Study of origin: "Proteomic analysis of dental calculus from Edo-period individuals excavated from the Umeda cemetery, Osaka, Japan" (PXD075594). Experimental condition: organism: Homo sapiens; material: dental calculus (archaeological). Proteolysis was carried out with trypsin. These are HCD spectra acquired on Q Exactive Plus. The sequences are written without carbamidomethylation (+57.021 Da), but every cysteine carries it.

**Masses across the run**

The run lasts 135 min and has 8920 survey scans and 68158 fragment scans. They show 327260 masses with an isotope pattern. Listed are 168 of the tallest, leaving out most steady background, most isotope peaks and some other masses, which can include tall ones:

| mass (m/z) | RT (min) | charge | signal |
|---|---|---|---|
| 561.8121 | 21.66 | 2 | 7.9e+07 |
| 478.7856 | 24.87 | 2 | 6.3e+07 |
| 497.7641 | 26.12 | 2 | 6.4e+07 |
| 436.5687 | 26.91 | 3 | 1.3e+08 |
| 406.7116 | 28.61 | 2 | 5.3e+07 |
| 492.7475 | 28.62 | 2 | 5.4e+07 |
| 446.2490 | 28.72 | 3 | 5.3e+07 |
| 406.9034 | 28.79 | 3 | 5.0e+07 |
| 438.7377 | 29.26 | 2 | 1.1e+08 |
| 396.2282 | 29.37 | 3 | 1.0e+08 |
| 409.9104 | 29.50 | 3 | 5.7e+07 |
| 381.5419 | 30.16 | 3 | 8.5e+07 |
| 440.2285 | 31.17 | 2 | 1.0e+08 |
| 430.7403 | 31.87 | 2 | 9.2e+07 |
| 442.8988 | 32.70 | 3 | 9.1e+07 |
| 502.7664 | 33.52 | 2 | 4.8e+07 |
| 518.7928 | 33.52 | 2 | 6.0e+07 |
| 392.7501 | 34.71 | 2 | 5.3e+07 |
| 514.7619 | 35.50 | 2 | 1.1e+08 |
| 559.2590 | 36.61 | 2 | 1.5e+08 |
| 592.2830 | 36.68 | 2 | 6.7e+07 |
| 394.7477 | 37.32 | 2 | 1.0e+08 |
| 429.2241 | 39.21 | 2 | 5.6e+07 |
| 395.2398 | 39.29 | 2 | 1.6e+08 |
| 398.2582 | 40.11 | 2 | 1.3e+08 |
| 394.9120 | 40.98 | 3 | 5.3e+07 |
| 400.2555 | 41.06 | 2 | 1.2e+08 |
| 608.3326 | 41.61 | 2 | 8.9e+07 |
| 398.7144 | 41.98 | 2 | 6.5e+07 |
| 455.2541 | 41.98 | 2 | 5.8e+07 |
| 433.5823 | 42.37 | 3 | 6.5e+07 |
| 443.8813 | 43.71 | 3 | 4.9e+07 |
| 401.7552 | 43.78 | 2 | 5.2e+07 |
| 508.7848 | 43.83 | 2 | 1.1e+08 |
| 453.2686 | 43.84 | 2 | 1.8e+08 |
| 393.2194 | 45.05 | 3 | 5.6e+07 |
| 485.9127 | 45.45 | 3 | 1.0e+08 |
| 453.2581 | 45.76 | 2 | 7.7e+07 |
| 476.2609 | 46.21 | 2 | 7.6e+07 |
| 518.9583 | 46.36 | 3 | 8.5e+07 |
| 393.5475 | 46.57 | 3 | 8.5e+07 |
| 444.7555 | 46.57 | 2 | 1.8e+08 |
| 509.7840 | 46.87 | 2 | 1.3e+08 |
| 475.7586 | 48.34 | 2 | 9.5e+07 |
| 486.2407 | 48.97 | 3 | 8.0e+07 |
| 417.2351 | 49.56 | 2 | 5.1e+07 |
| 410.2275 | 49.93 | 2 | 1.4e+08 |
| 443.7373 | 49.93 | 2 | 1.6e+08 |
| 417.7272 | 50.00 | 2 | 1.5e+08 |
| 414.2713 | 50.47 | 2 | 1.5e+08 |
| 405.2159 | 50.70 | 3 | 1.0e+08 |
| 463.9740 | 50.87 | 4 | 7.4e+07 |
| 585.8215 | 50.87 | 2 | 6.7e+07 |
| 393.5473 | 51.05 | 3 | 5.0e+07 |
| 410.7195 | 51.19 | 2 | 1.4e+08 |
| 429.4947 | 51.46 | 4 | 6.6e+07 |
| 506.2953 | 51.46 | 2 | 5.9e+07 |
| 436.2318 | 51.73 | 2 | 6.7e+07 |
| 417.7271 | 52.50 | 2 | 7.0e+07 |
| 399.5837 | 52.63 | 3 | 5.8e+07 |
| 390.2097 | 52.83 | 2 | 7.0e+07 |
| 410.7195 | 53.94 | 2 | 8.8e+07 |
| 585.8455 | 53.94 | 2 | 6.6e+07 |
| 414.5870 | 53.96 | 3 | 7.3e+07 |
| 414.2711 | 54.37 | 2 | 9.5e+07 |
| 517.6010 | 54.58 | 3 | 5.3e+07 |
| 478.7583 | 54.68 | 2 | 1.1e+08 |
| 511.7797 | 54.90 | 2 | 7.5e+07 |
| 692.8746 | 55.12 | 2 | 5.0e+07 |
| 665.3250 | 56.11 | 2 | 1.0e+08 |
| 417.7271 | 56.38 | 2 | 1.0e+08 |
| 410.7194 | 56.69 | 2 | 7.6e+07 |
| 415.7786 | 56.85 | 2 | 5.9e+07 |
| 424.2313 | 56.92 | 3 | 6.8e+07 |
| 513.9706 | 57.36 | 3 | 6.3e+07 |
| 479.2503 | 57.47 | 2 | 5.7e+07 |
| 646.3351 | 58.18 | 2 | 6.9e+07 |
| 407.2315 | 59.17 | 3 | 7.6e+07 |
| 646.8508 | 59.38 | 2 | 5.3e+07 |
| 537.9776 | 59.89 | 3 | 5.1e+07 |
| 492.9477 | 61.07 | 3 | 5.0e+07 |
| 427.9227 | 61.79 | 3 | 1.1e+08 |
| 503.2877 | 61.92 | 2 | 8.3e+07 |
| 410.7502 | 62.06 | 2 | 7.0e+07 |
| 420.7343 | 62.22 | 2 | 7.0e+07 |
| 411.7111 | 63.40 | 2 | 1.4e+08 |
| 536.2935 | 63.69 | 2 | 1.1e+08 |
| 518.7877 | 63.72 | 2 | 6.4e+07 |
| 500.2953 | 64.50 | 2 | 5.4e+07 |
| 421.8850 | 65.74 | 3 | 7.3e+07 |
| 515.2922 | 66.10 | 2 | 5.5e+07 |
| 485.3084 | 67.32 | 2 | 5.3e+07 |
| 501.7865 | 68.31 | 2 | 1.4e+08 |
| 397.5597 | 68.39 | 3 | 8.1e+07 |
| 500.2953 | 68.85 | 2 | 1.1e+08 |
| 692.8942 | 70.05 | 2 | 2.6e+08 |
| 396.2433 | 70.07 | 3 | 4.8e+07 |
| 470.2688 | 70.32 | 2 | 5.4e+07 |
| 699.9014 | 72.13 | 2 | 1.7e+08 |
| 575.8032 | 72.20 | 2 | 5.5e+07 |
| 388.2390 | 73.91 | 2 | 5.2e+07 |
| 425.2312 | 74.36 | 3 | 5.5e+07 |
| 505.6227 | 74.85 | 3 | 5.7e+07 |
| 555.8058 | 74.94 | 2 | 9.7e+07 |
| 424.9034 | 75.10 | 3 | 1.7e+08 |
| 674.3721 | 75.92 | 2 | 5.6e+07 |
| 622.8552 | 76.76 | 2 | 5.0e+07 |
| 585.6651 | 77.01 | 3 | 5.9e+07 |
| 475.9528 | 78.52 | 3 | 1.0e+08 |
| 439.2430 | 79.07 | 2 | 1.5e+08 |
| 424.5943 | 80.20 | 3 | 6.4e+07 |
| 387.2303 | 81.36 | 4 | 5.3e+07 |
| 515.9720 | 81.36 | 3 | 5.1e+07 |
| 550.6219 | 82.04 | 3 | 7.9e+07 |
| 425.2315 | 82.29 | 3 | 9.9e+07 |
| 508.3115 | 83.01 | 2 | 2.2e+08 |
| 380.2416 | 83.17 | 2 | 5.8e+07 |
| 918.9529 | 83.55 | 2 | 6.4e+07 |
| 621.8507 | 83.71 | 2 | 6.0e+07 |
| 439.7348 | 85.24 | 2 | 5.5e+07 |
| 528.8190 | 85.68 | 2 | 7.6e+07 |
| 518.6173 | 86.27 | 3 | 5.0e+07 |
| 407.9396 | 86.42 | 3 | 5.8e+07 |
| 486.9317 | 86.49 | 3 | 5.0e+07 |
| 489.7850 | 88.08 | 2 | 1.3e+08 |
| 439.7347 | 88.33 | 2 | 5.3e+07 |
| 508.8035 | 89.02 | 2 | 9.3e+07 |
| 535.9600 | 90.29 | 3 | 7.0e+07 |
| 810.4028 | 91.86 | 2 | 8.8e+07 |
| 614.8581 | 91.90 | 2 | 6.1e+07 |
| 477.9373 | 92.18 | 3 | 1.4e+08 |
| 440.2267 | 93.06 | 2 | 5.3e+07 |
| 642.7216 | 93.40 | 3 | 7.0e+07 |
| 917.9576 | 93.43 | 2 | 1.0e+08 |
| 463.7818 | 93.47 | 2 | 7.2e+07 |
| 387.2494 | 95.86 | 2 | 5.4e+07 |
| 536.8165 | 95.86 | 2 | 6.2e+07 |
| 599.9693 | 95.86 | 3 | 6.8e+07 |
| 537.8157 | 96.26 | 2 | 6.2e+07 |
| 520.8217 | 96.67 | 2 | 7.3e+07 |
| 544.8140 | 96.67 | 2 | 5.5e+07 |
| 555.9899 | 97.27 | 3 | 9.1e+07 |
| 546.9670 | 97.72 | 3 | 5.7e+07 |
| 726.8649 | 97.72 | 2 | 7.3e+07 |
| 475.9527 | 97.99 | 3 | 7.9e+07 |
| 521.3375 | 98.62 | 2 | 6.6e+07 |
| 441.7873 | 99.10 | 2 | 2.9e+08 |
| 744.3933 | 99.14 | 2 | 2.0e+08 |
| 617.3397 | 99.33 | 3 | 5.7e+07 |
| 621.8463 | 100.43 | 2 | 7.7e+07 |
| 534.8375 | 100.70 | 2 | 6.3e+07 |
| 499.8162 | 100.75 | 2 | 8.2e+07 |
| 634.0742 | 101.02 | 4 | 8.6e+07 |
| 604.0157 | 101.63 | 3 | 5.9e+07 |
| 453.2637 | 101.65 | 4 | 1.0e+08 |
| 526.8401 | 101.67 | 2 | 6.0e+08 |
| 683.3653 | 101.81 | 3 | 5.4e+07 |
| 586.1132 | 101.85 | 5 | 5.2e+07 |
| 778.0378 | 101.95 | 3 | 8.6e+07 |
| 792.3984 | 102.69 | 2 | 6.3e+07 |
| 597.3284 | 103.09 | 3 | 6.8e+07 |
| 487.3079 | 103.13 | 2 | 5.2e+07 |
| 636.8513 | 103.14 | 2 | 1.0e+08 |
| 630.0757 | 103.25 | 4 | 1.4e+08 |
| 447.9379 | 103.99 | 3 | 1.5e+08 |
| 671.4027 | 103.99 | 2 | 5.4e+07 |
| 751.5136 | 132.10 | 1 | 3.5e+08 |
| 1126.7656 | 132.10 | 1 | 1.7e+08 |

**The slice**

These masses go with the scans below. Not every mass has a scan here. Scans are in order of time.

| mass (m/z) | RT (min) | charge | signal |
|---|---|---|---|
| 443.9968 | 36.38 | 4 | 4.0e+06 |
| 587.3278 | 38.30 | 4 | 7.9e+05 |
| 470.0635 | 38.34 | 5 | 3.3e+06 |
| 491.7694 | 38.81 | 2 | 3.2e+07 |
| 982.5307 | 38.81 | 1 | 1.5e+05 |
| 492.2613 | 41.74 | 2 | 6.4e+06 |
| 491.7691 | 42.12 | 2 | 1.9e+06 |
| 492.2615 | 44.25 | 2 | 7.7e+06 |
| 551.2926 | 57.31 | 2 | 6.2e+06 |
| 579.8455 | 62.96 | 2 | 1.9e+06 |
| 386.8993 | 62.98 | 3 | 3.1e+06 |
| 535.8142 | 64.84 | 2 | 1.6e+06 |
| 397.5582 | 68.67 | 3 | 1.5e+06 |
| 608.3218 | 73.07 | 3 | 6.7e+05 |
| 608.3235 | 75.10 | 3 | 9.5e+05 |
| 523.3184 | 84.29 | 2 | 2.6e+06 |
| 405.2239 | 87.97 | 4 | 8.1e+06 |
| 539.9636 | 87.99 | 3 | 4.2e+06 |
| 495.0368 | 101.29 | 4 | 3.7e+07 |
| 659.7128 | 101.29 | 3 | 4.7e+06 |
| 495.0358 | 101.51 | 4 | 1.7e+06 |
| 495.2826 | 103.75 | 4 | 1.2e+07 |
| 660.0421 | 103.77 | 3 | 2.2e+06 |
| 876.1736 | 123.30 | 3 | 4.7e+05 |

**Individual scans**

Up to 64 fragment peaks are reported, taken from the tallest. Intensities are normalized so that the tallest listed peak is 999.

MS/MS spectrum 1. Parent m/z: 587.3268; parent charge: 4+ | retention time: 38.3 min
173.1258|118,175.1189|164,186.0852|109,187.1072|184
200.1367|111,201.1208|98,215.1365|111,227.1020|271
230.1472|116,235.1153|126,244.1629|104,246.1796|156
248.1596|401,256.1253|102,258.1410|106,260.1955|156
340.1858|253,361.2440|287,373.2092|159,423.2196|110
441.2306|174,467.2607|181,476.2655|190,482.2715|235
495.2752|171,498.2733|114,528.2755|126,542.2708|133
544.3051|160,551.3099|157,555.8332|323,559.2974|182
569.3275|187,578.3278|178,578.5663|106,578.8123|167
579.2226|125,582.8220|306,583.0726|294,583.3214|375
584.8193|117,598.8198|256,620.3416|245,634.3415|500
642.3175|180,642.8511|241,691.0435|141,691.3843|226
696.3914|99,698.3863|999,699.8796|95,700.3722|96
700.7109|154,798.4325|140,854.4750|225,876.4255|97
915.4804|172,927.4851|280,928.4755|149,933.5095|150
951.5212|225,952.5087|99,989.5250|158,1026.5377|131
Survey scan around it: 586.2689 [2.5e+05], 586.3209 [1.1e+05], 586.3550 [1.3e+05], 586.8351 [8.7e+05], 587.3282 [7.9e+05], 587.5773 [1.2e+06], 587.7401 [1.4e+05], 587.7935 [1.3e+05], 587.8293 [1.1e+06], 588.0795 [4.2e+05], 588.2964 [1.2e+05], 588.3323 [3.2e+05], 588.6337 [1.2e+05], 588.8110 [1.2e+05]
Candidate peptides: {"RED[Methyl]VERGQVLAKPGTITPHTK": "15%", "R[Methyl]EDVERGQVLAKPGTITPHTK": "10%", "REDVER[Methyl]GQVLAKPGTITPHTK": "10%"}
Positional isomers that this scan does not fully resolve.
Ions assigned under the best match: 186.0852 -> int(GQ), 200.1367 -> int(AK), 215.1365 -> int(TI), 230.1472 -> y2-18, 248.1596 -> y2, 340.1858 -> y6-17^2+, 373.2092 -> int(GTIT), 467.2607 -> y9-18^2+, 476.2655 -> y9^2+, 482.2715 -> y4, 498.2733 -> b13^3+, 542.2708 -> b9^2+, 582.8220 -> precursor-18^4+, 583.0726 -> precursor-17^4+, 583.3214 -> y5, 598.8198 -> b10^2+, 634.3415 -> b11^2+, 696.3914 -> y6, 698.3863 -> b12^2+, 700.3722 -> b19^3+, 700.7109 -> b19^3+ isotope, 854.4750 -> y8, 933.5095 -> y9-18, 951.5212 -> y9

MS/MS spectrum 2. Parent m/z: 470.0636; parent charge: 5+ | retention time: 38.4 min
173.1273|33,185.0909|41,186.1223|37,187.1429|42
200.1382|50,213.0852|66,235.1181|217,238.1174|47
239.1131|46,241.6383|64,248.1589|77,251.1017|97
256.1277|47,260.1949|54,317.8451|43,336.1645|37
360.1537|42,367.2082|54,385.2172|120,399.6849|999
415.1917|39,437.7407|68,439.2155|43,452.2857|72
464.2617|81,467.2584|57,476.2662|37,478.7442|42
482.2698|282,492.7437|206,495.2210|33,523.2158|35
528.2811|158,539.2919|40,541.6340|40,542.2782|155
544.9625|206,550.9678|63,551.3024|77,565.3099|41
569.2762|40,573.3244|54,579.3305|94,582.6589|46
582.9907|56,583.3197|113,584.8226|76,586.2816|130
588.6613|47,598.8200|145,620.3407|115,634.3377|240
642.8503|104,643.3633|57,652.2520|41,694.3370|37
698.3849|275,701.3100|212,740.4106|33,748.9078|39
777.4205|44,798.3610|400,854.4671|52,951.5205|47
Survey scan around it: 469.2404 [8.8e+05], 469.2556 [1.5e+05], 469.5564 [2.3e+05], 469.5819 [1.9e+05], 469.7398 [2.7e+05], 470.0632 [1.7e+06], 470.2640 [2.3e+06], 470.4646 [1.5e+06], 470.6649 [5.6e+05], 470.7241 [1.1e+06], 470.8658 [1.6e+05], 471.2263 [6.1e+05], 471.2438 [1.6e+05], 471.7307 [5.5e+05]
Candidate peptides: no reliable match

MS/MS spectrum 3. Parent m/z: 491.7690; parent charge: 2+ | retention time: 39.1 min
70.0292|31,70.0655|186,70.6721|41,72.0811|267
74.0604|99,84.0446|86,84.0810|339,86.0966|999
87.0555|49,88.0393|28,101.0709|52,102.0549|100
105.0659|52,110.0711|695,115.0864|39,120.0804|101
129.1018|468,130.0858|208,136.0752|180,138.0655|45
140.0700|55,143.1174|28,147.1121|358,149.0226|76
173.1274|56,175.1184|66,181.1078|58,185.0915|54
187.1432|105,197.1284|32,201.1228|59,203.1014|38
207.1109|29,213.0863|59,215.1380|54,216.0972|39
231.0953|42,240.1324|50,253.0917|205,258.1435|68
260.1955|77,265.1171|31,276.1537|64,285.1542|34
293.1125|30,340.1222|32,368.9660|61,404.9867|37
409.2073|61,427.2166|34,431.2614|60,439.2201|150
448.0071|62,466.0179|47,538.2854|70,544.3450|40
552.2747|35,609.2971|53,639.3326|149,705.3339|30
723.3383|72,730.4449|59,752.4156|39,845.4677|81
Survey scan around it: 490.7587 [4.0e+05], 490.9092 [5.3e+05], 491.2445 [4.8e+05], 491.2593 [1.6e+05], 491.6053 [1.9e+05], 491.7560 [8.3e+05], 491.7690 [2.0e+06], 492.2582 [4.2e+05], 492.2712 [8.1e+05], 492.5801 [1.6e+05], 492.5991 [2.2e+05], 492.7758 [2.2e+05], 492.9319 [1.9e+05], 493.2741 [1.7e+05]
Candidate peptides: {"HDSVLGNLK": "99%"}
Ions assigned: 72.0811 -> imm(V), 84.0810 -> imm(K-17), 86.0966 -> imm(L/I), 87.0555 -> imm(N), 88.0393 -> imm(D), 110.0711 -> imm(H), 129.1018 -> y1-18, 130.0858 -> y1-17, 147.1121 -> y1, 253.0917 -> b2, 260.1955 -> y2, 285.1542 -> int(LGN), 340.1222 -> b3, 431.2614 -> y4, 544.3450 -> y5, 552.2747 -> b5, 609.2971 -> b6, 705.3339 -> b7-18, 723.3383 -> b7, 730.4449 -> y7, 845.4677 -> y8

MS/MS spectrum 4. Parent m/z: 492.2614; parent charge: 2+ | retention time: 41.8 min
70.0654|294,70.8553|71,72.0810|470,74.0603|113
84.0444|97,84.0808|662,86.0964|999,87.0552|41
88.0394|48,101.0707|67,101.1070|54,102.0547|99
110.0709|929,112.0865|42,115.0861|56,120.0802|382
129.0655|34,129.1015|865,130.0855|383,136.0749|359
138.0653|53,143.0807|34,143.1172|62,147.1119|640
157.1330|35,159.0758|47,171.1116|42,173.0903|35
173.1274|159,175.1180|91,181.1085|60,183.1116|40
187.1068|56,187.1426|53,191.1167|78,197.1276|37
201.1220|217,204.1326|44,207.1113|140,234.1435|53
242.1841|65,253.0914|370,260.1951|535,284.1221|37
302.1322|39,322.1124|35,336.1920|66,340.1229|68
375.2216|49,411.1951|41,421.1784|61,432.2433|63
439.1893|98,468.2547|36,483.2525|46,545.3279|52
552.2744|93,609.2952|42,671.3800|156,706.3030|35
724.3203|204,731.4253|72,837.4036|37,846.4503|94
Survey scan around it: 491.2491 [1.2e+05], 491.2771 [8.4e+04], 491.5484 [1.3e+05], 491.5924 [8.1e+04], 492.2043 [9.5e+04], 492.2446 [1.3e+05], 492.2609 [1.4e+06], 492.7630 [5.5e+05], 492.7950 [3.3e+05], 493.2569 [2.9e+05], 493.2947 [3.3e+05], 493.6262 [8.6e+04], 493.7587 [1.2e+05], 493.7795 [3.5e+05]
Relative to scan 3, the neutral mass is about 0.98 Da heavier. The peaks in common include that scan's b2, b3, b5, b6, y1 and y2. Moved by the same mass: that scan's b7 to 724.3203, y4 to 432.2433, y5 to 545.3279, y7 to 731.4253, y8 to 846.4503.
Candidate peptides: {"HDSVLGN[Deamidated]LK": "99%"}
Ions assigned: 72.0810 -> imm(V), 84.0808 -> imm(K-17), 86.0964 -> imm(L/I), 88.0394 -> imm(D), 101.1070 -> imm(K), 110.0709 -> imm(H), 129.1015 -> y1-18, 130.0855 -> y1-17, 143.1172 -> int(LG-28), 147.1119 -> y1, 171.1116 -> int(LG), 187.1068 -> int(SV), 242.1841 -> y2-18, 253.0914 -> b2, 260.1951 -> y2, 284.1221 -> int(DSV-18), 302.1322 -> int(DSV), 322.1124 -> b3-18, 340.1229 -> b3, 375.2216 -> y3, 411.1951 -> a4, 421.1784 -> b4-18, 432.2433 -> y4, 439.1893 -> b4, 483.2525 -> precursor-18^2+, 545.3279 -> y5, 552.2744 -> b5, 609.2952 -> b6, 724.3203 -> b7, 731.4253 -> y7, 837.4036 -> b8, 846.4503 -> y8

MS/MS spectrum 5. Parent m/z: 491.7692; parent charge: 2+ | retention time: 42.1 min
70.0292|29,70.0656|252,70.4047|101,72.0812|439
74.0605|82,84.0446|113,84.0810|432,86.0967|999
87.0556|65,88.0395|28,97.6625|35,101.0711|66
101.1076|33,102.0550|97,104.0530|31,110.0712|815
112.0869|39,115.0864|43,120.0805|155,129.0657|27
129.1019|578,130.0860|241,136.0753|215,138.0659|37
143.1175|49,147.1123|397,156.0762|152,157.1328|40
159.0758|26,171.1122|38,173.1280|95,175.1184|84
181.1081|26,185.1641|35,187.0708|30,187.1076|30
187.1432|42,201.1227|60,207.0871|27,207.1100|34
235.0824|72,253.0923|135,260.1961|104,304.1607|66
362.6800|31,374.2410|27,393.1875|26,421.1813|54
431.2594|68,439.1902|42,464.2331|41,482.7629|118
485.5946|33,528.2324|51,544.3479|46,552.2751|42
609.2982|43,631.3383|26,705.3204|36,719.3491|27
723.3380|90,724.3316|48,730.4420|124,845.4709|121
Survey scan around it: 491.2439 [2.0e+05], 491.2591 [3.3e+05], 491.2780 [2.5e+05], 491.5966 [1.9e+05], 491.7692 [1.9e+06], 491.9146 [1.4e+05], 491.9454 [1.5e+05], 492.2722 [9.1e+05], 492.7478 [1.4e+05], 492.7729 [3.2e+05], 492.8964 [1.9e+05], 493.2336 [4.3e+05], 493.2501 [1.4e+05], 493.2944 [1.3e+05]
The same precursor as scan 3, but 3 min later. Shared peaks include scan 3's b6, b7, y1, y2, y4, y5, y7 and y8.
Candidate peptides: {"HDSVLGNLK": "99%"}
Ions assigned: 72.0812 -> imm(V), 84.0810 -> imm(K-17), 86.0967 -> imm(L/I), 87.0556 -> imm(N), 88.0395 -> imm(D), 101.1076 -> imm(K), 110.0712 -> imm(H), 129.1019 -> y1-18, 130.0860 -> y1-17, 143.1175 -> int(LG-28), 147.1123 -> y1, 171.1122 -> int(LG), 187.1076 -> int(SV), 235.0824 -> b2-18, 253.0923 -> b2, 260.1961 -> y2, 374.2410 -> y3, 421.1813 -> b4-18, 431.2594 -> y4, 439.1902 -> b4, 482.7629 -> precursor-18^2+, 544.3479 -> y5, 552.2751 -> b5, 609.2982 -> b6, 723.3380 -> b7, 730.4420 -> y7, 845.4709 -> y8

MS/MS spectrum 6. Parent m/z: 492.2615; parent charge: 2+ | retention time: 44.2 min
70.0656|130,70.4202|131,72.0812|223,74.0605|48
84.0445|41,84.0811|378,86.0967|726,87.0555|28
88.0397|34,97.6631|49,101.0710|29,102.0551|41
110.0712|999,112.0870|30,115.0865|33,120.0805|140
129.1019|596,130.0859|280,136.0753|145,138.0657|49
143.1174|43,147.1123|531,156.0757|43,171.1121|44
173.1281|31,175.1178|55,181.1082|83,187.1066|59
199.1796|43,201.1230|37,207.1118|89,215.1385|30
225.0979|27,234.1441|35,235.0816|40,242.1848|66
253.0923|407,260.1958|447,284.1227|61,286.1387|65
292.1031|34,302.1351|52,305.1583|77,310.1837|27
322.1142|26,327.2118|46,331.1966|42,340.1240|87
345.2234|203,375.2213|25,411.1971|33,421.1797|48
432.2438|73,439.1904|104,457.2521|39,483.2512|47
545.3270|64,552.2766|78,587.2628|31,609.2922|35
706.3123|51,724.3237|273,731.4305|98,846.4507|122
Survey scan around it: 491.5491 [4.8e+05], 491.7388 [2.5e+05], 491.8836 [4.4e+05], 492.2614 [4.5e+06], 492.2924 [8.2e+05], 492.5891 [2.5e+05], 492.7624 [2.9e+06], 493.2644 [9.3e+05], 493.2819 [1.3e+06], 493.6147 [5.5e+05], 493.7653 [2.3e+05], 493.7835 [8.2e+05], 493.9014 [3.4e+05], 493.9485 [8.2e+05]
Same precursor as scan 4, but 2 min later. The peaks in common include scan 4's b7, y1, y2, y3, y4, y5, y7 and y8.
Candidate peptides: {"HDSVLGN[Deamidated]LK": "99%"}
Ions assigned: 72.0812 -> imm(V), 84.0811 -> imm(K-17), 86.0967 -> imm(L/I), 88.0397 -> imm(D), 110.0712 -> imm(H), 129.1019 -> y1-18, 130.0859 -> y1-17, 143.1174 -> int(LG-28), 147.1123 -> y1, 171.1121 -> int(LG), 187.1066 -> int(SV), 225.0979 -> a2, 235.0816 -> b2-18, 242.1848 -> y2-18, 253.0923 -> b2, 260.1958 -> y2, 284.1227 -> int(DSV-18), 286.1387 -> int(LGN[Deamidated]), 302.1351 -> int(DSV), 322.1142 -> b3-18, 340.1240 -> b3, 375.2213 -> y3, 411.1971 -> a4, 421.1797 -> b4-18, 432.2438 -> y4, 439.1904 -> b4, 483.2512 -> precursor-18^2+, 545.3270 -> y5, 552.2766 -> b5, 609.2922 -> b6, 706.3123 -> b7-18, 724.3237 -> b7, 731.4305 -> y7, 846.4507 -> y8

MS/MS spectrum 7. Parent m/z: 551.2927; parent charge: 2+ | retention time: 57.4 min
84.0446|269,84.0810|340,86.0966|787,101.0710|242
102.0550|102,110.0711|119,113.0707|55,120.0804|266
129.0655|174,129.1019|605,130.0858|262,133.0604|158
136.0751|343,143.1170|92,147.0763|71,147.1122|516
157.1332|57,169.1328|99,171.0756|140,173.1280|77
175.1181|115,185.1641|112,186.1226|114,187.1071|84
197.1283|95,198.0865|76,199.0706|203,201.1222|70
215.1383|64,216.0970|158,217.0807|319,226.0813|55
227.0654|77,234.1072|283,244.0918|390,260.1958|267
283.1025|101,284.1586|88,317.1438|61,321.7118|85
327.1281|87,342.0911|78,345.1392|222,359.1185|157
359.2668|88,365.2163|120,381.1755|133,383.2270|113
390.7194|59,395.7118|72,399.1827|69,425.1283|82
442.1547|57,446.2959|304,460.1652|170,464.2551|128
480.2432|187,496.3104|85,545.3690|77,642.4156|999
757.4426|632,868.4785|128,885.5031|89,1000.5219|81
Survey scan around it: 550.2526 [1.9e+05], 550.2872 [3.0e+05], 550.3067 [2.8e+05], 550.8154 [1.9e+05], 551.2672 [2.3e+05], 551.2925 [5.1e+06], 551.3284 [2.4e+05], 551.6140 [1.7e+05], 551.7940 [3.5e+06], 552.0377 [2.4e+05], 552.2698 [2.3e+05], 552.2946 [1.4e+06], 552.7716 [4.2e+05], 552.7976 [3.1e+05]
Candidate peptides: {"TDQDPVSVLK": "99%"}
Ions assigned: 84.0446 -> imm(Q-17), 84.0810 -> imm(K-17), 86.0966 -> imm(L/I), 101.0710 -> imm(Q), 129.1019 -> y1-18, 130.0858 -> y1-17, 147.1122 -> y1, 169.1328 -> int(PV-28), 187.1071 -> int(VS), 197.1283 -> int(PV), 199.0706 -> b2-18, 216.0970 -> int(DQ-28), 217.0807 -> b2, 244.0918 -> int(DQ), 260.1958 -> y2, 284.1586 -> int(PVS), 317.1438 -> a3, 321.7118 -> y6^2+, 327.1281 -> b3-18, 345.1392 -> b3, 359.1185 -> int(DQD), 359.2668 -> y3, 383.2270 -> int(PVSV), 399.1827 -> int(DPVS), 442.1547 -> b4-18, 446.2959 -> y4, 460.1652 -> b4, 496.3104 -> int(PVSVL), 545.3690 -> y5, 642.4156 -> y6, 757.4426 -> y7, 868.4785 -> y8-17, 885.5031 -> y8, 1000.5219 -> y9

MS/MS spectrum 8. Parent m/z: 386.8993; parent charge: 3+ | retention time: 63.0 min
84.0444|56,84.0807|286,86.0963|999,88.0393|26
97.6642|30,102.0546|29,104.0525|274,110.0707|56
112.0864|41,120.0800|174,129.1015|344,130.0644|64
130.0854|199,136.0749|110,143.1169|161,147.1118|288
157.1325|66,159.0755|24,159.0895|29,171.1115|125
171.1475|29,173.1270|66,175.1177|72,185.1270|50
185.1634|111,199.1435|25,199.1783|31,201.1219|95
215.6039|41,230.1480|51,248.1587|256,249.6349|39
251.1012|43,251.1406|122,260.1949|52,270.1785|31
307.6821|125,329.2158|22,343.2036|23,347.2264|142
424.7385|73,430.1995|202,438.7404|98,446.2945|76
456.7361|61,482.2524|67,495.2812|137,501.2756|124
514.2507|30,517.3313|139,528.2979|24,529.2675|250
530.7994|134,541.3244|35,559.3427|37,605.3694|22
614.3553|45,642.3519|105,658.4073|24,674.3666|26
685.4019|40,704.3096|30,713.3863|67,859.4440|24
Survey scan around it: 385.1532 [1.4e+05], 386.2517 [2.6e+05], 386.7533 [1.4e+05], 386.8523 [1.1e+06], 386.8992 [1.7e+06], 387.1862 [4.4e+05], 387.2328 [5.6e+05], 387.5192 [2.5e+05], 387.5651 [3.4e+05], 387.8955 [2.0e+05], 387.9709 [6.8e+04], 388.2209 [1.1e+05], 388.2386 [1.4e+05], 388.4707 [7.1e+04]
Candidate peptides: {"SARDVLAVVTK": "99%"}
Ions assigned: 84.0807 -> imm(K-17), 86.0963 -> imm(L/I), 88.0393 -> imm(D), 112.0864 -> imm(R-17), 129.1015 -> y1-18, 130.0854 -> y1-17, 143.1169 -> int(AV-28), 147.1118 -> y1, 157.1325 -> int(LA-28), 159.0755 -> b2, 171.1115 -> int(AV), 171.1475 -> int(VV-28), 173.1270 -> int(VT-28), 185.1270 -> int(LA), 199.1435 -> int(VV), 201.1219 -> int(VT), 215.6039 -> b4^2+, 230.1480 -> y2-18, 248.1587 -> y2, 270.1785 -> int(AVV), 329.2158 -> y3-18, 347.2264 -> y3, 430.1995 -> b4, 446.2945 -> y4, 501.2756 -> a5, 517.3313 -> y5, 529.2675 -> b5, 614.3553 -> a6, 642.3519 -> b6, 713.3863 -> b7

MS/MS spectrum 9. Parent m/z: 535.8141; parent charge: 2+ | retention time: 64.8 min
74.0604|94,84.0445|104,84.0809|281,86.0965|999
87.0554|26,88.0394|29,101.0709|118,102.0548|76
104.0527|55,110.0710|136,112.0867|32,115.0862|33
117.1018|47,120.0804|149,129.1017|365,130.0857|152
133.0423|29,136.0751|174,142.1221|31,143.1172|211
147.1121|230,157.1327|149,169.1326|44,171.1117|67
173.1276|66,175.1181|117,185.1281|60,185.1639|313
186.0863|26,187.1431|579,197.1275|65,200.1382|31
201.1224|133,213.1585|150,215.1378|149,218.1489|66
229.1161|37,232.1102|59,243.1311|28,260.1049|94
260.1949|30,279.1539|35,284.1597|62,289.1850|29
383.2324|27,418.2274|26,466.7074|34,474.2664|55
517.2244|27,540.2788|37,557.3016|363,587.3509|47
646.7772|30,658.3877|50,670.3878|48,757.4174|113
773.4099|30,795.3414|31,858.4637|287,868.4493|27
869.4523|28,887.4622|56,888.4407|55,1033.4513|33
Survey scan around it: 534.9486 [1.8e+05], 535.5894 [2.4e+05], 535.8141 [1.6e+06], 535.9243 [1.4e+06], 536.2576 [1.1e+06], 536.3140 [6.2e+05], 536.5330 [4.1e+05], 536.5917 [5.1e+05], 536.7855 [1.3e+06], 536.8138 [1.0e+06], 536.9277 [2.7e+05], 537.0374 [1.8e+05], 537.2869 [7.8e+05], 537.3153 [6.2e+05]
Candidate peptides: {"VLTSLPVGER": "80%"}
Ions assigned: 74.0604 -> imm(T), 84.0445 -> imm(E-18), 86.0965 -> imm(L/I), 102.0548 -> imm(E), 112.0867 -> imm(R-17), 175.1181 -> y1, 185.1639 -> a2, 213.1585 -> b2, 279.1539 -> y5^2+, 540.2788 -> y5-17, 557.3016 -> y5, 670.3878 -> y6, 757.4174 -> y7, 858.4637 -> y8

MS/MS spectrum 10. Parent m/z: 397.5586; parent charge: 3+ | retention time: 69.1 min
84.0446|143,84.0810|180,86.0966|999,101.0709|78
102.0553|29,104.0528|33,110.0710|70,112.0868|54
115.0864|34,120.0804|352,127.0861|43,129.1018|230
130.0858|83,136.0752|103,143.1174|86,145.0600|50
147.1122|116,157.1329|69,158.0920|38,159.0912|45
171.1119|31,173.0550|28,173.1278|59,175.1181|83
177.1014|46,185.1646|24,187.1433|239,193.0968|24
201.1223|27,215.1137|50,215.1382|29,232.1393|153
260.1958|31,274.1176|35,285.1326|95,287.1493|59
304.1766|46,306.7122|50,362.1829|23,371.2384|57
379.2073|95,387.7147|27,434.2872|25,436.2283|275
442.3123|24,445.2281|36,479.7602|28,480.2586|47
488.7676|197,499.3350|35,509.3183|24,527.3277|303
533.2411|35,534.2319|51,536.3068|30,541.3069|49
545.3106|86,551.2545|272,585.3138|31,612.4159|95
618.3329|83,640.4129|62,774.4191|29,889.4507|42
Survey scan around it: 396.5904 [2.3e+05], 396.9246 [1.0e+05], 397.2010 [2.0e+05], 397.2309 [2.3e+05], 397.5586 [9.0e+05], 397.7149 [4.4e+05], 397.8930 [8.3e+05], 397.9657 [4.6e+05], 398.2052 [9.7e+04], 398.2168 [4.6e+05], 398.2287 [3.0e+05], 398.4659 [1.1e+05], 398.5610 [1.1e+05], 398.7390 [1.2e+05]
Candidate peptides: unknown

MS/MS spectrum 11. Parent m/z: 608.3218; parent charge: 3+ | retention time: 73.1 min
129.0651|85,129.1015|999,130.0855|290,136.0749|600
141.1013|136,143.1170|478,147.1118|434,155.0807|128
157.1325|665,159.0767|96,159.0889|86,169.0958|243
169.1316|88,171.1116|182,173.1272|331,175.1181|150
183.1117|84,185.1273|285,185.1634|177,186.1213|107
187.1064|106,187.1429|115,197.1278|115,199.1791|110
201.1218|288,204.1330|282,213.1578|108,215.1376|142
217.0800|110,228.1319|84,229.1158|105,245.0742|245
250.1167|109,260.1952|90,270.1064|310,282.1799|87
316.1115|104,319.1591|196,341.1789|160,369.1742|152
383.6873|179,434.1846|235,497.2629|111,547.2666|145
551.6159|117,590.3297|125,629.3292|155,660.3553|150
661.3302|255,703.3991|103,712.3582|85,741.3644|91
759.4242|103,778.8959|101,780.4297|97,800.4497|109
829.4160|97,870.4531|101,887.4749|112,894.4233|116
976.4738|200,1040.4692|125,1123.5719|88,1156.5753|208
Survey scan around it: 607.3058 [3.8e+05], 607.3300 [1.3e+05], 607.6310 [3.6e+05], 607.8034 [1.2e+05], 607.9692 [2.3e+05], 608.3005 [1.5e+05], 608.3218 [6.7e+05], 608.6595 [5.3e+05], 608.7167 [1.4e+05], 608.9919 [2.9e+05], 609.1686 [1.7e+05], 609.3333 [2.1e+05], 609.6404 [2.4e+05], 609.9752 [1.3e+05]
Candidate peptides: {"GLPGDVKPGDQVLIDDGK": "99%"}
Ions assigned: 129.1015 -> y1-18, 130.0855 -> y1-17, 143.1170 -> a2, 147.1118 -> y1, 171.1116 -> b2, 186.1213 -> y2-18, 187.1064 -> y2-17, 204.1330 -> y2, 270.1064 -> int(PGD), 319.1591 -> y3, 369.1742 -> int(PGDV), 434.1846 -> y4, 547.2666 -> y5, 551.6159 -> y16^3+, 660.3553 -> y6, 759.4242 -> y7, 870.4531 -> y8-17, 887.4749 -> y8, 1156.5753 -> y11

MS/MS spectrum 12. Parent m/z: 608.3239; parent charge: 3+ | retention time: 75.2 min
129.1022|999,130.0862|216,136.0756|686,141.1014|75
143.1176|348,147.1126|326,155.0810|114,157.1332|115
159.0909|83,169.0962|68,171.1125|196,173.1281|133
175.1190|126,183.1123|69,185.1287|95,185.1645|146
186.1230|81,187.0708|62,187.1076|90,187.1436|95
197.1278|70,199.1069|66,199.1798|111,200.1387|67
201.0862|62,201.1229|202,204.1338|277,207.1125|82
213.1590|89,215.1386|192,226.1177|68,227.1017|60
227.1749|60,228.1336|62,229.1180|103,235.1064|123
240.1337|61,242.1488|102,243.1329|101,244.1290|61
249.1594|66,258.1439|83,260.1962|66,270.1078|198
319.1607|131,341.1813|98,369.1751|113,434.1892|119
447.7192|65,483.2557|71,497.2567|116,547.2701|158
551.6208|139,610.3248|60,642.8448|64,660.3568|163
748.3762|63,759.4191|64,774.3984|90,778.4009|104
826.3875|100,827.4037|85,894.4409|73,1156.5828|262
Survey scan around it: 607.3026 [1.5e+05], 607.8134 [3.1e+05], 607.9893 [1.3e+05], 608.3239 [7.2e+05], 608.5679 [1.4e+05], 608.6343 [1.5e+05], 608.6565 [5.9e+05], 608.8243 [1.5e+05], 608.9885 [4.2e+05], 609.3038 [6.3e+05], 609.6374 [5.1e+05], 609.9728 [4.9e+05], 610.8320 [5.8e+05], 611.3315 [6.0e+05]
The same precursor as scan 11, but 2 min later. Shared peaks include that scan's y2, y3, y4, y5, y6, y7, y11 and y16^3+.
Candidate peptides: {"GLPGDVKPGDQVLIDDGK": "99%"}
Ions assigned: 129.1022 -> y1-18, 130.0862 -> y1-17, 143.1176 -> a2, 147.1126 -> y1, 171.1125 -> b2, 186.1230 -> y2-18, 187.1076 -> y2-17, 204.1338 -> y2, 270.1078 -> int(PGD), 319.1607 -> y3, 369.1751 -> int(PGDV), 434.1892 -> y4, 547.2701 -> y5, 551.6208 -> y16^3+, 642.8448 -> y12^2+, 660.3568 -> y6, 759.4191 -> y7, 778.4009 -> y15^2+, 1156.5828 -> y11

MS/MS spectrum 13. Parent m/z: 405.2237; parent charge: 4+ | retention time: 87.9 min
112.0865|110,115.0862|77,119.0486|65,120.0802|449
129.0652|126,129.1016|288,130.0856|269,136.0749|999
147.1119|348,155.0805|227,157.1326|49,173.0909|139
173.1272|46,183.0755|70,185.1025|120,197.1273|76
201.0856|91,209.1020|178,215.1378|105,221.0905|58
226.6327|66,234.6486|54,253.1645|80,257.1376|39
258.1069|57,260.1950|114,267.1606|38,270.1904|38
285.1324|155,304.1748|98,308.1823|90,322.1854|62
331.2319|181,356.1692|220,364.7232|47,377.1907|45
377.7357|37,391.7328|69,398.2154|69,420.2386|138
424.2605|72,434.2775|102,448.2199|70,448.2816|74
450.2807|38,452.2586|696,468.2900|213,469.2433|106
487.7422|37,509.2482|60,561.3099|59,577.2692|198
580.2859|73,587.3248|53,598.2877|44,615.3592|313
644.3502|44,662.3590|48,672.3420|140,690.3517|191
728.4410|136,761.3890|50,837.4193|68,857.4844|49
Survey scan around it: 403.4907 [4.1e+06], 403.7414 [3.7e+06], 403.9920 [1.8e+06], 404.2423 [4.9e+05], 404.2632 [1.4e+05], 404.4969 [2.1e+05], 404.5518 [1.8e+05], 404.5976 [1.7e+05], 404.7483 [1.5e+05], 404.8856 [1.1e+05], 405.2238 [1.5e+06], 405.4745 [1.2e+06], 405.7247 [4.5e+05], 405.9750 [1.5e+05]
Candidate peptides: {"EALRYGAEIFHALK": "99%"}
Ions assigned: 112.0865 -> imm(R-17), 120.0802 -> imm(F), 129.0652 -> int(GA), 129.1016 -> y1-18, 130.0856 -> y1-17, 136.0749 -> imm(Y), 147.1119 -> y1, 173.0909 -> a2, 183.0755 -> b2-18, 201.0856 -> b2, 209.1020 -> int(HA), 221.0905 -> int(YG), 226.6327 -> b4-18^2+, 234.6486 -> y4^2+, 257.1376 -> int(FH-28), 258.1069 -> int(GAE), 260.1950 -> y2, 270.1904 -> int(LR), 285.1324 -> int(FH), 308.1823 -> y5^2+, 322.1854 -> int(HAL), 331.2319 -> y3, 356.1692 -> int(FHA), 364.7232 -> y6^2+, 377.1907 -> int(RYG), 398.2154 -> int(IFH), 420.2386 -> y7-18^2+, 450.2807 -> y4-18, 452.2586 -> b4-18, 468.2900 -> y4, 615.3592 -> y5, 662.3590 -> a6, 672.3420 -> b6-18, 690.3517 -> b6, 728.4410 -> y6, 761.3890 -> b7, 857.4844 -> y7

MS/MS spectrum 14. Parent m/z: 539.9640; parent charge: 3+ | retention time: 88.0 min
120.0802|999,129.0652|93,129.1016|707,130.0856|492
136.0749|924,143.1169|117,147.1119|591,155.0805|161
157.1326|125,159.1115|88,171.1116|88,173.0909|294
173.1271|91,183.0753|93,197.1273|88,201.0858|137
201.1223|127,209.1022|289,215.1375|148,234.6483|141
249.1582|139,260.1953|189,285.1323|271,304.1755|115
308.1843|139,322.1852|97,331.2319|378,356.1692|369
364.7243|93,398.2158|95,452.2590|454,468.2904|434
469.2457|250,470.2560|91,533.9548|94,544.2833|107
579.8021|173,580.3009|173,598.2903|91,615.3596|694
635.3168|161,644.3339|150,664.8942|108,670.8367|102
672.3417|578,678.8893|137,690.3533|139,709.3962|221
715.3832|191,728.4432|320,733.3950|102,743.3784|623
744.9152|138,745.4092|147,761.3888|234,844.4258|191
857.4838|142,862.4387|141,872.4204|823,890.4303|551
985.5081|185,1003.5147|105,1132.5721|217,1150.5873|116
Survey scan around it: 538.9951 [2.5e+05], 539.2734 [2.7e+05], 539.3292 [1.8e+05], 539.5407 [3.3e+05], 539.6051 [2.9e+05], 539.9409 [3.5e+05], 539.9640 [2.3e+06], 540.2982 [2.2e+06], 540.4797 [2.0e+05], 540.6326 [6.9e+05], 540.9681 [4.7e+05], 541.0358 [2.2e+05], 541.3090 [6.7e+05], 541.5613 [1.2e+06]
The same neutral mass as scan 13, in a different charge state and at about the same time. Shared peaks include that scan's y3, y4, y4^2+, y5, y5^2+, y6, y6^2+ and y7.
Candidate peptides: {"EALRYGAEIFHALK": "99%"}
Ions assigned: 120.0802 -> imm(F), 129.0652 -> int(GA), 129.1016 -> y1-18, 130.0856 -> y1-17, 136.0749 -> imm(Y), 147.1119 -> y1, 173.0909 -> a2, 183.0753 -> b2-18, 201.0858 -> b2, 209.1022 -> int(HA), 234.6483 -> y4^2+, 260.1953 -> y2, 285.1323 -> int(FH), 308.1843 -> y5^2+, 322.1852 -> int(HAL), 331.2319 -> y3, 356.1692 -> int(FHA), 364.7243 -> y6^2+, 398.2158 -> int(IFH), 452.2590 -> b4-18, 468.2904 -> y4, 533.9548 -> precursor-18^3+, 615.3596 -> y5, 635.3168 -> b11-18^2+, 670.8367 -> b12-18^2+, 672.3417 -> b6-18, 690.3533 -> b6, 709.3962 -> y12^2+, 728.4432 -> y6, 733.3950 -> a7, 743.3784 -> b7-18, 744.9152 -> y13^2+, 761.3888 -> b7, 857.4838 -> y7, 862.4387 -> a8, 872.4204 -> b8-18, 890.4303 -> b8, 985.5081 -> b9-18, 1003.5147 -> b9, 1132.5721 -> b10-18, 1150.5873 -> b10

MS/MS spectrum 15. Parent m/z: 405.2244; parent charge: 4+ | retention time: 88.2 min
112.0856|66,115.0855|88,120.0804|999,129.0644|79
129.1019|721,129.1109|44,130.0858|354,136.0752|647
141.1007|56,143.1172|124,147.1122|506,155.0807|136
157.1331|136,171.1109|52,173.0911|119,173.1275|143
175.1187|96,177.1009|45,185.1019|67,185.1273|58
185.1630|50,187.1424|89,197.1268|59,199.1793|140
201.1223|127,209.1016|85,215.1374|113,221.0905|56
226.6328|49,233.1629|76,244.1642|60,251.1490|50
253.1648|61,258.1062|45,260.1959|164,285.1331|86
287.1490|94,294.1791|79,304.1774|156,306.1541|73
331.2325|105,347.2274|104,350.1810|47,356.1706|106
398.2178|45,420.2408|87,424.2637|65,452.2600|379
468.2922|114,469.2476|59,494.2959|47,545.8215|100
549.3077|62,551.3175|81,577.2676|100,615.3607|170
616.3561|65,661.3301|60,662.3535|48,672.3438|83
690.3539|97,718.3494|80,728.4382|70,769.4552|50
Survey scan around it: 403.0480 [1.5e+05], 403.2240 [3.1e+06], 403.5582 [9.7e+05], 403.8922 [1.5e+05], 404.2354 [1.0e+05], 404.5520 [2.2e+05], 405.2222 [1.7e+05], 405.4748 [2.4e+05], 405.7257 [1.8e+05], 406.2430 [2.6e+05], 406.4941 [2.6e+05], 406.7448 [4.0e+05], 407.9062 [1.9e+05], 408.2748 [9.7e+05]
The same neutral mass as scan 14, at another charge and at about the same time. The peaks in common include that scan's b6, y1, y2, y3, y4, y5 and y6.
Candidate peptides: {"EALRYGAEIFHALK": "99%"}
Ions assigned: 112.0856 -> imm(R-17), 120.0804 -> imm(F), 129.0644 -> int(GA), 129.1019 -> y1-18, 130.0858 -> y1-17, 136.0752 -> imm(Y), 147.1122 -> y1, 157.1331 -> int(AL-28), 173.0911 -> a2, 185.1273 -> int(AL), 209.1016 -> int(HA), 221.0905 -> int(YG), 226.6328 -> b4-18^2+, 258.1062 -> int(GAE), 260.1959 -> y2, 285.1331 -> int(FH), 331.2325 -> y3, 356.1706 -> int(FHA), 398.2178 -> int(IFH), 420.2408 -> y7-18^2+, 452.2600 -> b4-18, 468.2922 -> y4, 615.3607 -> y5, 672.3438 -> b6-18, 690.3539 -> b6, 728.4382 -> y6

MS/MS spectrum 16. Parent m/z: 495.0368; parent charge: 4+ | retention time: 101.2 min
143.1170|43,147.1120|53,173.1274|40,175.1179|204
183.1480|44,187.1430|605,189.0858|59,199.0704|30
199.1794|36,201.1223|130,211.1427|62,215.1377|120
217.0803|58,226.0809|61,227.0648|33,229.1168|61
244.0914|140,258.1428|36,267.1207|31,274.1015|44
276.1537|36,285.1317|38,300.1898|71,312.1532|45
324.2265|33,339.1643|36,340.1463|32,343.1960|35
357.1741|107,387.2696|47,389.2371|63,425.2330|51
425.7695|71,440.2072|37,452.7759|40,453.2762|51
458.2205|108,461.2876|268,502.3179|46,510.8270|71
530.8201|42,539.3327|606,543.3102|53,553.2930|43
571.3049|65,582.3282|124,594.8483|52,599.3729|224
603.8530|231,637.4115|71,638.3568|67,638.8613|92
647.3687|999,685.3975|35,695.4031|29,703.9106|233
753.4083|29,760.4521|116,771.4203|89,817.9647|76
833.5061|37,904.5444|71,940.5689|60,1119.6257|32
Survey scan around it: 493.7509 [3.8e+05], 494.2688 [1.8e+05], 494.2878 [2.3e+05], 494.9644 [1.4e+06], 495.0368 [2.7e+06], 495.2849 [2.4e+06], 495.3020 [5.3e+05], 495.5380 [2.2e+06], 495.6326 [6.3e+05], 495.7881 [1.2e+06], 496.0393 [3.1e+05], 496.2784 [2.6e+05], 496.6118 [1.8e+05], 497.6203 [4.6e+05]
Candidate peptides: {"TLQDLISEGVAGRHILVR": "99%"}
Ions assigned: 173.1274 -> int(IS-28), 175.1179 -> y1, 187.1430 -> a2, 189.0858 -> int(SE-28), 199.0704 -> int(SE-18), 201.1223 -> int(IS), 215.1377 -> b2, 217.0803 -> int(SE), 229.1168 -> int(DL), 244.0914 -> int(QD), 274.1015 -> int(SEG), 343.1960 -> b3, 357.1741 -> int(LQD), 387.2696 -> y3, 425.7695 -> y7^2+, 440.2072 -> b4-18, 452.7759 -> y8-17^2+, 458.2205 -> b4, 461.2876 -> y8^2+, 510.8270 -> y9^2+, 530.8201 -> y10-17^2+, 539.3327 -> y10^2+, 543.3102 -> a5, 553.2930 -> b5-18, 571.3049 -> b5, 594.8483 -> y11-18^2+, 603.8530 -> y11^2+, 637.4115 -> y5, 638.8613 -> y12-17^2+, 647.3687 -> y12^2+, 695.4031 -> y13-17^2+, 703.9106 -> y13^2+, 753.4083 -> b7-18, 760.4521 -> y14^2+, 771.4203 -> b7, 817.9647 -> y15^2+, 833.5061 -> y7-17, 904.5444 -> y8-17

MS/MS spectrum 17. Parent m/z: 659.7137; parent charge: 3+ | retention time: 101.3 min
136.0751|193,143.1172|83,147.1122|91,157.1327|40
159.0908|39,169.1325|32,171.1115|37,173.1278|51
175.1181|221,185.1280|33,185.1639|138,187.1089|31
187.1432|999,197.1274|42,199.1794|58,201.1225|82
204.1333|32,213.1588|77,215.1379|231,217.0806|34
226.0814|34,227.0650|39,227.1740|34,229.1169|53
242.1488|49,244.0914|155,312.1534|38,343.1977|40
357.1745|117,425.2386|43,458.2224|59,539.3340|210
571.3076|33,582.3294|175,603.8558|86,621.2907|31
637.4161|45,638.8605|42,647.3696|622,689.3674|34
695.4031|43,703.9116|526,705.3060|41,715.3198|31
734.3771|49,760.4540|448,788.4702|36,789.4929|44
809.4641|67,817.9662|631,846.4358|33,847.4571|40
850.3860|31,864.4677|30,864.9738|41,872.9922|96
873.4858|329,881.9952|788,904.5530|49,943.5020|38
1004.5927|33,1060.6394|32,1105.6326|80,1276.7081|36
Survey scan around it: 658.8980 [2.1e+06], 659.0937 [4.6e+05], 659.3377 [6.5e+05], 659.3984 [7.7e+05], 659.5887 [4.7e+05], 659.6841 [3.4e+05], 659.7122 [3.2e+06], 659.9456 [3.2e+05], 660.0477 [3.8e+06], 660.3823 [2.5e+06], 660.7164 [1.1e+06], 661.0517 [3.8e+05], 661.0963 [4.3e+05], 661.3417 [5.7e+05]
Same neutral mass as scan 16, at another charge and at about the same time. Recurring here: scan 16's y1, y5, y10^2+, y11^2+, y12^2+, y13^2+, y14^2+ and y15^2+.
Candidate peptides: {"TLQDLISEGVAGRHILVR": "99%"}
Ions assigned: 143.1172 -> int(VA-28), 171.1115 -> int(VA), 173.1278 -> int(IS-28), 175.1181 -> y1, 185.1639 -> int(LV-28), 187.1432 -> a2, 197.1274 -> b2-18, 199.1794 -> int(LI-28), 201.1225 -> int(IS), 213.1588 -> int(LV), 215.1379 -> b2, 217.0806 -> int(SE), 227.1740 -> int(LI), 229.1169 -> int(DL), 242.1488 -> int(LQ), 244.0914 -> int(QD), 343.1977 -> b3, 357.1745 -> int(LQD), 458.2224 -> b4, 539.3340 -> y10^2+, 571.3076 -> b5, 603.8558 -> y11^2+, 637.4161 -> y5, 638.8605 -> y12-17^2+, 647.3696 -> y12^2+, 695.4031 -> y13-17^2+, 703.9116 -> y13^2+, 760.4540 -> y14^2+, 817.9662 -> y15^2+, 872.9922 -> y16-18^2+, 873.4858 -> y16-17^2+, 881.9952 -> y16^2+, 1060.6394 -> y10-17, 1276.7081 -> y12-17

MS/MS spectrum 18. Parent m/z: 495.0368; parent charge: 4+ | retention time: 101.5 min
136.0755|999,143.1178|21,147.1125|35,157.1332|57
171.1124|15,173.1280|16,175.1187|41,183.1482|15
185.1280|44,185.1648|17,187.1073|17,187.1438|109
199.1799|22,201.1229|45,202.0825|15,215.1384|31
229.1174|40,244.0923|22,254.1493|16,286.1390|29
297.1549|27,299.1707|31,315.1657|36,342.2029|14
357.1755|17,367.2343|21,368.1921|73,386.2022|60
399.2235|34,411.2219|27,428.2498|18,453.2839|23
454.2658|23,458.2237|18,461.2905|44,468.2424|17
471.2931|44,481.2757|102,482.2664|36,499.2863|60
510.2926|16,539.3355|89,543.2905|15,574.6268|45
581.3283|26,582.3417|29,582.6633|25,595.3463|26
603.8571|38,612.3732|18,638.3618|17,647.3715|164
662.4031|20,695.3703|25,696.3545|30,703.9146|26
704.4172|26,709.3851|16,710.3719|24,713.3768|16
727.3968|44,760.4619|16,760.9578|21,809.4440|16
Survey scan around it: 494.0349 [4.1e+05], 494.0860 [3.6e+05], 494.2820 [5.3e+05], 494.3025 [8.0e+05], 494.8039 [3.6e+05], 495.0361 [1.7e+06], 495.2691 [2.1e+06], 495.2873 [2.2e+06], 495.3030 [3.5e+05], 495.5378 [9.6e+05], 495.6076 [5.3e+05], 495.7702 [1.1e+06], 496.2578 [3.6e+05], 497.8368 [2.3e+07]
The same precursor as scan 16 and at about the same time. Shared peaks include that scan's b4, y1, y8^2+, y10^2+, y11^2+, y12^2+, y13^2+ and y14^2+.
Candidate peptides: {"TLQDLISEGVAGRHILVR": "90%"}
Ions assigned: 175.1187 -> y1, 187.1438 -> a2, 215.1384 -> b2, 286.1390 -> int(EGV), 342.2029 -> int(DLI), 357.1755 -> int(LQD), 458.2237 -> b4, 461.2905 -> y8^2+, 539.3355 -> y10^2+, 595.3463 -> y11-17^2+, 603.8571 -> y11^2+, 638.3618 -> y12-18^2+, 647.3715 -> y12^2+, 703.9146 -> y13^2+, 704.4172 -> y13^2+ isotope, 760.4619 -> y14^2+, 760.9578 -> y14^2+ isotope

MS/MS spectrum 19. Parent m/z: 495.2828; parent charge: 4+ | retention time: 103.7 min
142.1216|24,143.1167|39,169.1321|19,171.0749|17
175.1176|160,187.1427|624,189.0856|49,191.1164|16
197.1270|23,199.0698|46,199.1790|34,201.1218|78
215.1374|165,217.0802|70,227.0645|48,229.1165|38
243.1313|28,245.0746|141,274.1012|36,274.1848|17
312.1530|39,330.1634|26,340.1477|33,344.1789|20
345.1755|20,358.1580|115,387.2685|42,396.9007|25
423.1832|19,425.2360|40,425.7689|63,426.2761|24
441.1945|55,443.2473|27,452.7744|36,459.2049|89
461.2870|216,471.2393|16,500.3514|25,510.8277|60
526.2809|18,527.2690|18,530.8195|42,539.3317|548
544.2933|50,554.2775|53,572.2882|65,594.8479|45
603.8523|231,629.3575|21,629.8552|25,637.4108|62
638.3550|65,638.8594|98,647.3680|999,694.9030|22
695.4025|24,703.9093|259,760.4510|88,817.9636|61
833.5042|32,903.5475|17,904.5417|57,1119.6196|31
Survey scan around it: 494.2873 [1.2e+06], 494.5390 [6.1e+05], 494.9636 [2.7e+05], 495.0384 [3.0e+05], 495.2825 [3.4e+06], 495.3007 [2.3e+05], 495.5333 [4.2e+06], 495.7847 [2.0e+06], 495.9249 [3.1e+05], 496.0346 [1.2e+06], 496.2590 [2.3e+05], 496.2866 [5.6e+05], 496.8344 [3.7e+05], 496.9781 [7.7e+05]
Against scan 17, this peptide measures about 0.98 Da heavier. The peaks in common include scan 17's y1, y5, y10^2+, y11^2+, y12^2+, y13^2+, y14^2+ and y15^2+. Shifted by that mass: scan 17's b3 to 344.1789, b4 to 459.2049, b5 to 572.2882.
Candidate peptides: {"TLQ[Deamidated]DLISEGVAGRHILVR": "99%"}
Ions assigned: 175.1176 -> y1, 187.1427 -> a2, 189.0856 -> int(SE-28), 197.1270 -> b2-18, 199.0698 -> int(SE-18), 201.1218 -> int(IS), 215.1374 -> b2, 217.0802 -> int(SE), 229.1165 -> int(DL), 243.1313 -> int(LQ[Deamidated]), 245.0746 -> int(Q[Deamidated]D), 274.1012 -> int(SEG), 274.1848 -> y2, 312.1530 -> int(ISE-18), 330.1634 -> int(ISE), 344.1789 -> b3, 358.1580 -> int(LQ[Deamidated]D), 387.2685 -> y3, 425.7689 -> y7^2+, 441.1945 -> b4-18, 443.2473 -> int(LISE), 452.7744 -> y8-17^2+, 459.2049 -> b4, 461.2870 -> y8^2+, 471.2393 -> int(LQ[Deamidated]DL), 500.3514 -> y4, 530.8195 -> y10-17^2+, 539.3317 -> y10^2+, 544.2933 -> a5, 554.2775 -> b5-18, 572.2882 -> b5, 594.8479 -> y11-18^2+, 603.8523 -> y11^2+, 637.4108 -> y5, 638.8594 -> y12-17^2+, 647.3680 -> y12^2+, 694.9030 -> y13-18^2+, 695.4025 -> y13-17^2+, 703.9093 -> y13^2+, 760.4510 -> y14^2+, 817.9636 -> y15^2+, 833.5042 -> y7-17, 904.5417 -> y8-17

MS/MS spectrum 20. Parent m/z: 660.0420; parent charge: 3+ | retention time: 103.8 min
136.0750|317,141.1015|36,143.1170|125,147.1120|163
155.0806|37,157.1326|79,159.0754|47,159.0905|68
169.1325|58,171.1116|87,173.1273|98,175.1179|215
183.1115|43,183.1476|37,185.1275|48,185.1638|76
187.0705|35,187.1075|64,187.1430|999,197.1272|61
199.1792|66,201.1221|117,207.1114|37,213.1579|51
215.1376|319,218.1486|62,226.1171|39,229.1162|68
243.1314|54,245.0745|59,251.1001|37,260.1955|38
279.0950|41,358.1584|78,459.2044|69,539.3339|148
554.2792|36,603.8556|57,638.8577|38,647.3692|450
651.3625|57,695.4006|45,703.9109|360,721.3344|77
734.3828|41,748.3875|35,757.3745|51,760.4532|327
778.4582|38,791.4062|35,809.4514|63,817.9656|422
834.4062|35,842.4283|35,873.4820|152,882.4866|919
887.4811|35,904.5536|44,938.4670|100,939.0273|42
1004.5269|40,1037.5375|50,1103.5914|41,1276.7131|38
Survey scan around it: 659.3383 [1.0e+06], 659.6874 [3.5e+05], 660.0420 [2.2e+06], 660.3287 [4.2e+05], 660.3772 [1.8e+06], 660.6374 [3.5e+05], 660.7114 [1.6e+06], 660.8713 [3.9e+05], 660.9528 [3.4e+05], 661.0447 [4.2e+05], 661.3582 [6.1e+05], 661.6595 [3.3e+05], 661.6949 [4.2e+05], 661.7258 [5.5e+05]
The same neutral mass as scan 19, in a different charge state and at about the same time. The peaks in common include that scan's b4, y1, y10^2+, y11^2+, y12^2+, y13^2+, y14^2+ and y15^2+.
Candidate peptides: {"TLQ[Deamidated]DLISEGVAGRHILVR": "99%"}
Ions assigned: 143.1170 -> int(VA-28), 159.0754 -> int(EG-28), 171.1116 -> int(VA), 173.1273 -> int(IS-28), 175.1179 -> y1, 183.1115 -> int(IS-18), 185.1638 -> int(LV-28), 187.0705 -> int(EG), 187.1430 -> a2, 197.1272 -> b2-18, 201.1221 -> int(IS), 213.1579 -> int(LV), 215.1376 -> b2, 229.1162 -> int(DL), 243.1314 -> int(LQ[Deamidated]), 245.0745 -> int(Q[Deamidated]D), 358.1584 -> int(LQ[Deamidated]D), 459.2044 -> b4, 539.3339 -> y10^2+, 554.2792 -> b5-18, 603.8556 -> y11^2+, 638.8577 -> y12-17^2+, 647.3692 -> y12^2+, 695.4006 -> y13-17^2+, 703.9109 -> y13^2+, 760.4532 -> y14^2+, 809.4514 -> y15-17^2+, 817.9656 -> y15^2+, 873.4820 -> y16-18^2+, 882.4866 -> y16^2+, 939.0273 -> y17^2+, 1276.7131 -> y12-17

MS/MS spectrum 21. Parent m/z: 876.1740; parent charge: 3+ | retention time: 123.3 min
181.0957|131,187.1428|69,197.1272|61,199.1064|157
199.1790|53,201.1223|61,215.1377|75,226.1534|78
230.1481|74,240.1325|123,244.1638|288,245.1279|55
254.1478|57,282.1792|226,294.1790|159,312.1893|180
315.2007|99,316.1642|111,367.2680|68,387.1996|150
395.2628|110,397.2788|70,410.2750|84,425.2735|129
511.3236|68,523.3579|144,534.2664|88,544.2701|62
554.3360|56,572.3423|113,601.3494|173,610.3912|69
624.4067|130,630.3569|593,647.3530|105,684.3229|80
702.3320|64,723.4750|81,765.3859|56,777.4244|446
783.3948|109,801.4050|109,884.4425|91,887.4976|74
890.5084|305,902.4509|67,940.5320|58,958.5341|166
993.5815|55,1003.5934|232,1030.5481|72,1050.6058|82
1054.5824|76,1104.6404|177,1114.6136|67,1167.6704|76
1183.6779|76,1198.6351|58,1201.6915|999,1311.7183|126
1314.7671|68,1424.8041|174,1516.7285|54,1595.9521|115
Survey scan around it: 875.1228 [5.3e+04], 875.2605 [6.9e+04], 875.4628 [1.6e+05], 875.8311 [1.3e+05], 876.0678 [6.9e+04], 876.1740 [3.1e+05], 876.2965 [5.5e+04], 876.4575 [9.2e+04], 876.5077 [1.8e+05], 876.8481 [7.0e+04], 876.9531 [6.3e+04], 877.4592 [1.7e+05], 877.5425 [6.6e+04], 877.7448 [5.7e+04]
Candidate peptides: {"ASVGGTTQVTKPALIPTLLFPFAAPK with an M+1 precursor": "99%"}
Ions assigned: 181.0957 -> int(PT-18), 187.1428 -> int(TL-28), 197.1272 -> int(TL-18), 199.1064 -> int(PT), 201.1223 -> int(VT), 215.1377 -> int(TL), 226.1534 -> y2-18, 230.1481 -> a3, 240.1325 -> b3-18, 244.1638 -> y2, 245.1279 -> int(FP), 282.1792 -> int(PAL), 294.1790 -> int(IPT-18), 312.1893 -> int(IPT), 315.2007 -> y3, 316.1642 -> int(PFA), 387.1996 -> int(PFAA), 395.2628 -> int(PALI), 410.2750 -> int(KPAL), 425.2735 -> int(LIPT), 572.3423 -> int(PTLLF), 601.3494 -> y11^2+, 630.3569 -> y6, 647.3530 -> b14-18^2+, 684.3229 -> b8-18, 702.3320 -> b8, 777.4244 -> y7, 783.3948 -> b9-18, 801.4050 -> b9, 884.4425 -> b10-18, 890.5084 -> y8, 902.4509 -> b10, 1003.5934 -> y9, 1030.5481 -> b11, 1104.6404 -> y10, 1183.6779 -> y11-18, 1198.6351 -> b13, 1201.6915 -> y11, 1311.7183 -> b14, 1314.7671 -> y12, 1424.8041 -> b15, 1595.9521 -> y15

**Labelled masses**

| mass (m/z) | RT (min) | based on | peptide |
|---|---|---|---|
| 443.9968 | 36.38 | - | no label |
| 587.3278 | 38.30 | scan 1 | RED[Methyl]VERGQVLAKPGTITPHTK (only a guess) |
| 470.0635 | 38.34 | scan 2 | no label |
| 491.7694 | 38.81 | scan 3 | HDSVLGNLK |
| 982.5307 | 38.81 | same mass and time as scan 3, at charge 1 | HDSVLGNLK |
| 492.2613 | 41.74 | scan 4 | HDSVLGN[Deamidated]LK |
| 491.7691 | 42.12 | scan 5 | HDSVLGNLK |
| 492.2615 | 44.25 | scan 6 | HDSVLGN[Deamidated]LK |
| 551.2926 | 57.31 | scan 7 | TDQDPVSVLK |
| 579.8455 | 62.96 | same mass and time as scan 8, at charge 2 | SARDVLAVVTK |
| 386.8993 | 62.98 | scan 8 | SARDVLAVVTK |
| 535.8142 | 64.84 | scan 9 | VLTSLPVGER (uncertain) |
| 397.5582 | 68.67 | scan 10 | no label |
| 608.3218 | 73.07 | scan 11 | GLPGDVKPGDQVLIDDGK |
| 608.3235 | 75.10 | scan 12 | GLPGDVKPGDQVLIDDGK |
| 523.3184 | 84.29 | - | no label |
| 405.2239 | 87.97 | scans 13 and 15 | EALRYGAEIFHALK |
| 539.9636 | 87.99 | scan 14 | EALRYGAEIFHALK |
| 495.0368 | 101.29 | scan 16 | TLQDLISEGVAGRHILVR |
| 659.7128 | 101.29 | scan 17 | TLQDLISEGVAGRHILVR |
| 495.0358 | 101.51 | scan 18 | TLQDLISEGVAGRHILVR |
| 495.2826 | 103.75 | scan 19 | TLQ[Deamidated]DLISEGVAGRHILVR |
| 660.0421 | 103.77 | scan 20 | TLQ[Deamidated]DLISEGVAGRHILVR |
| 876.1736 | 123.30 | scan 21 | ASVGGTTQVTKPALIPTLLFPFAAPK with an M+1 precursor |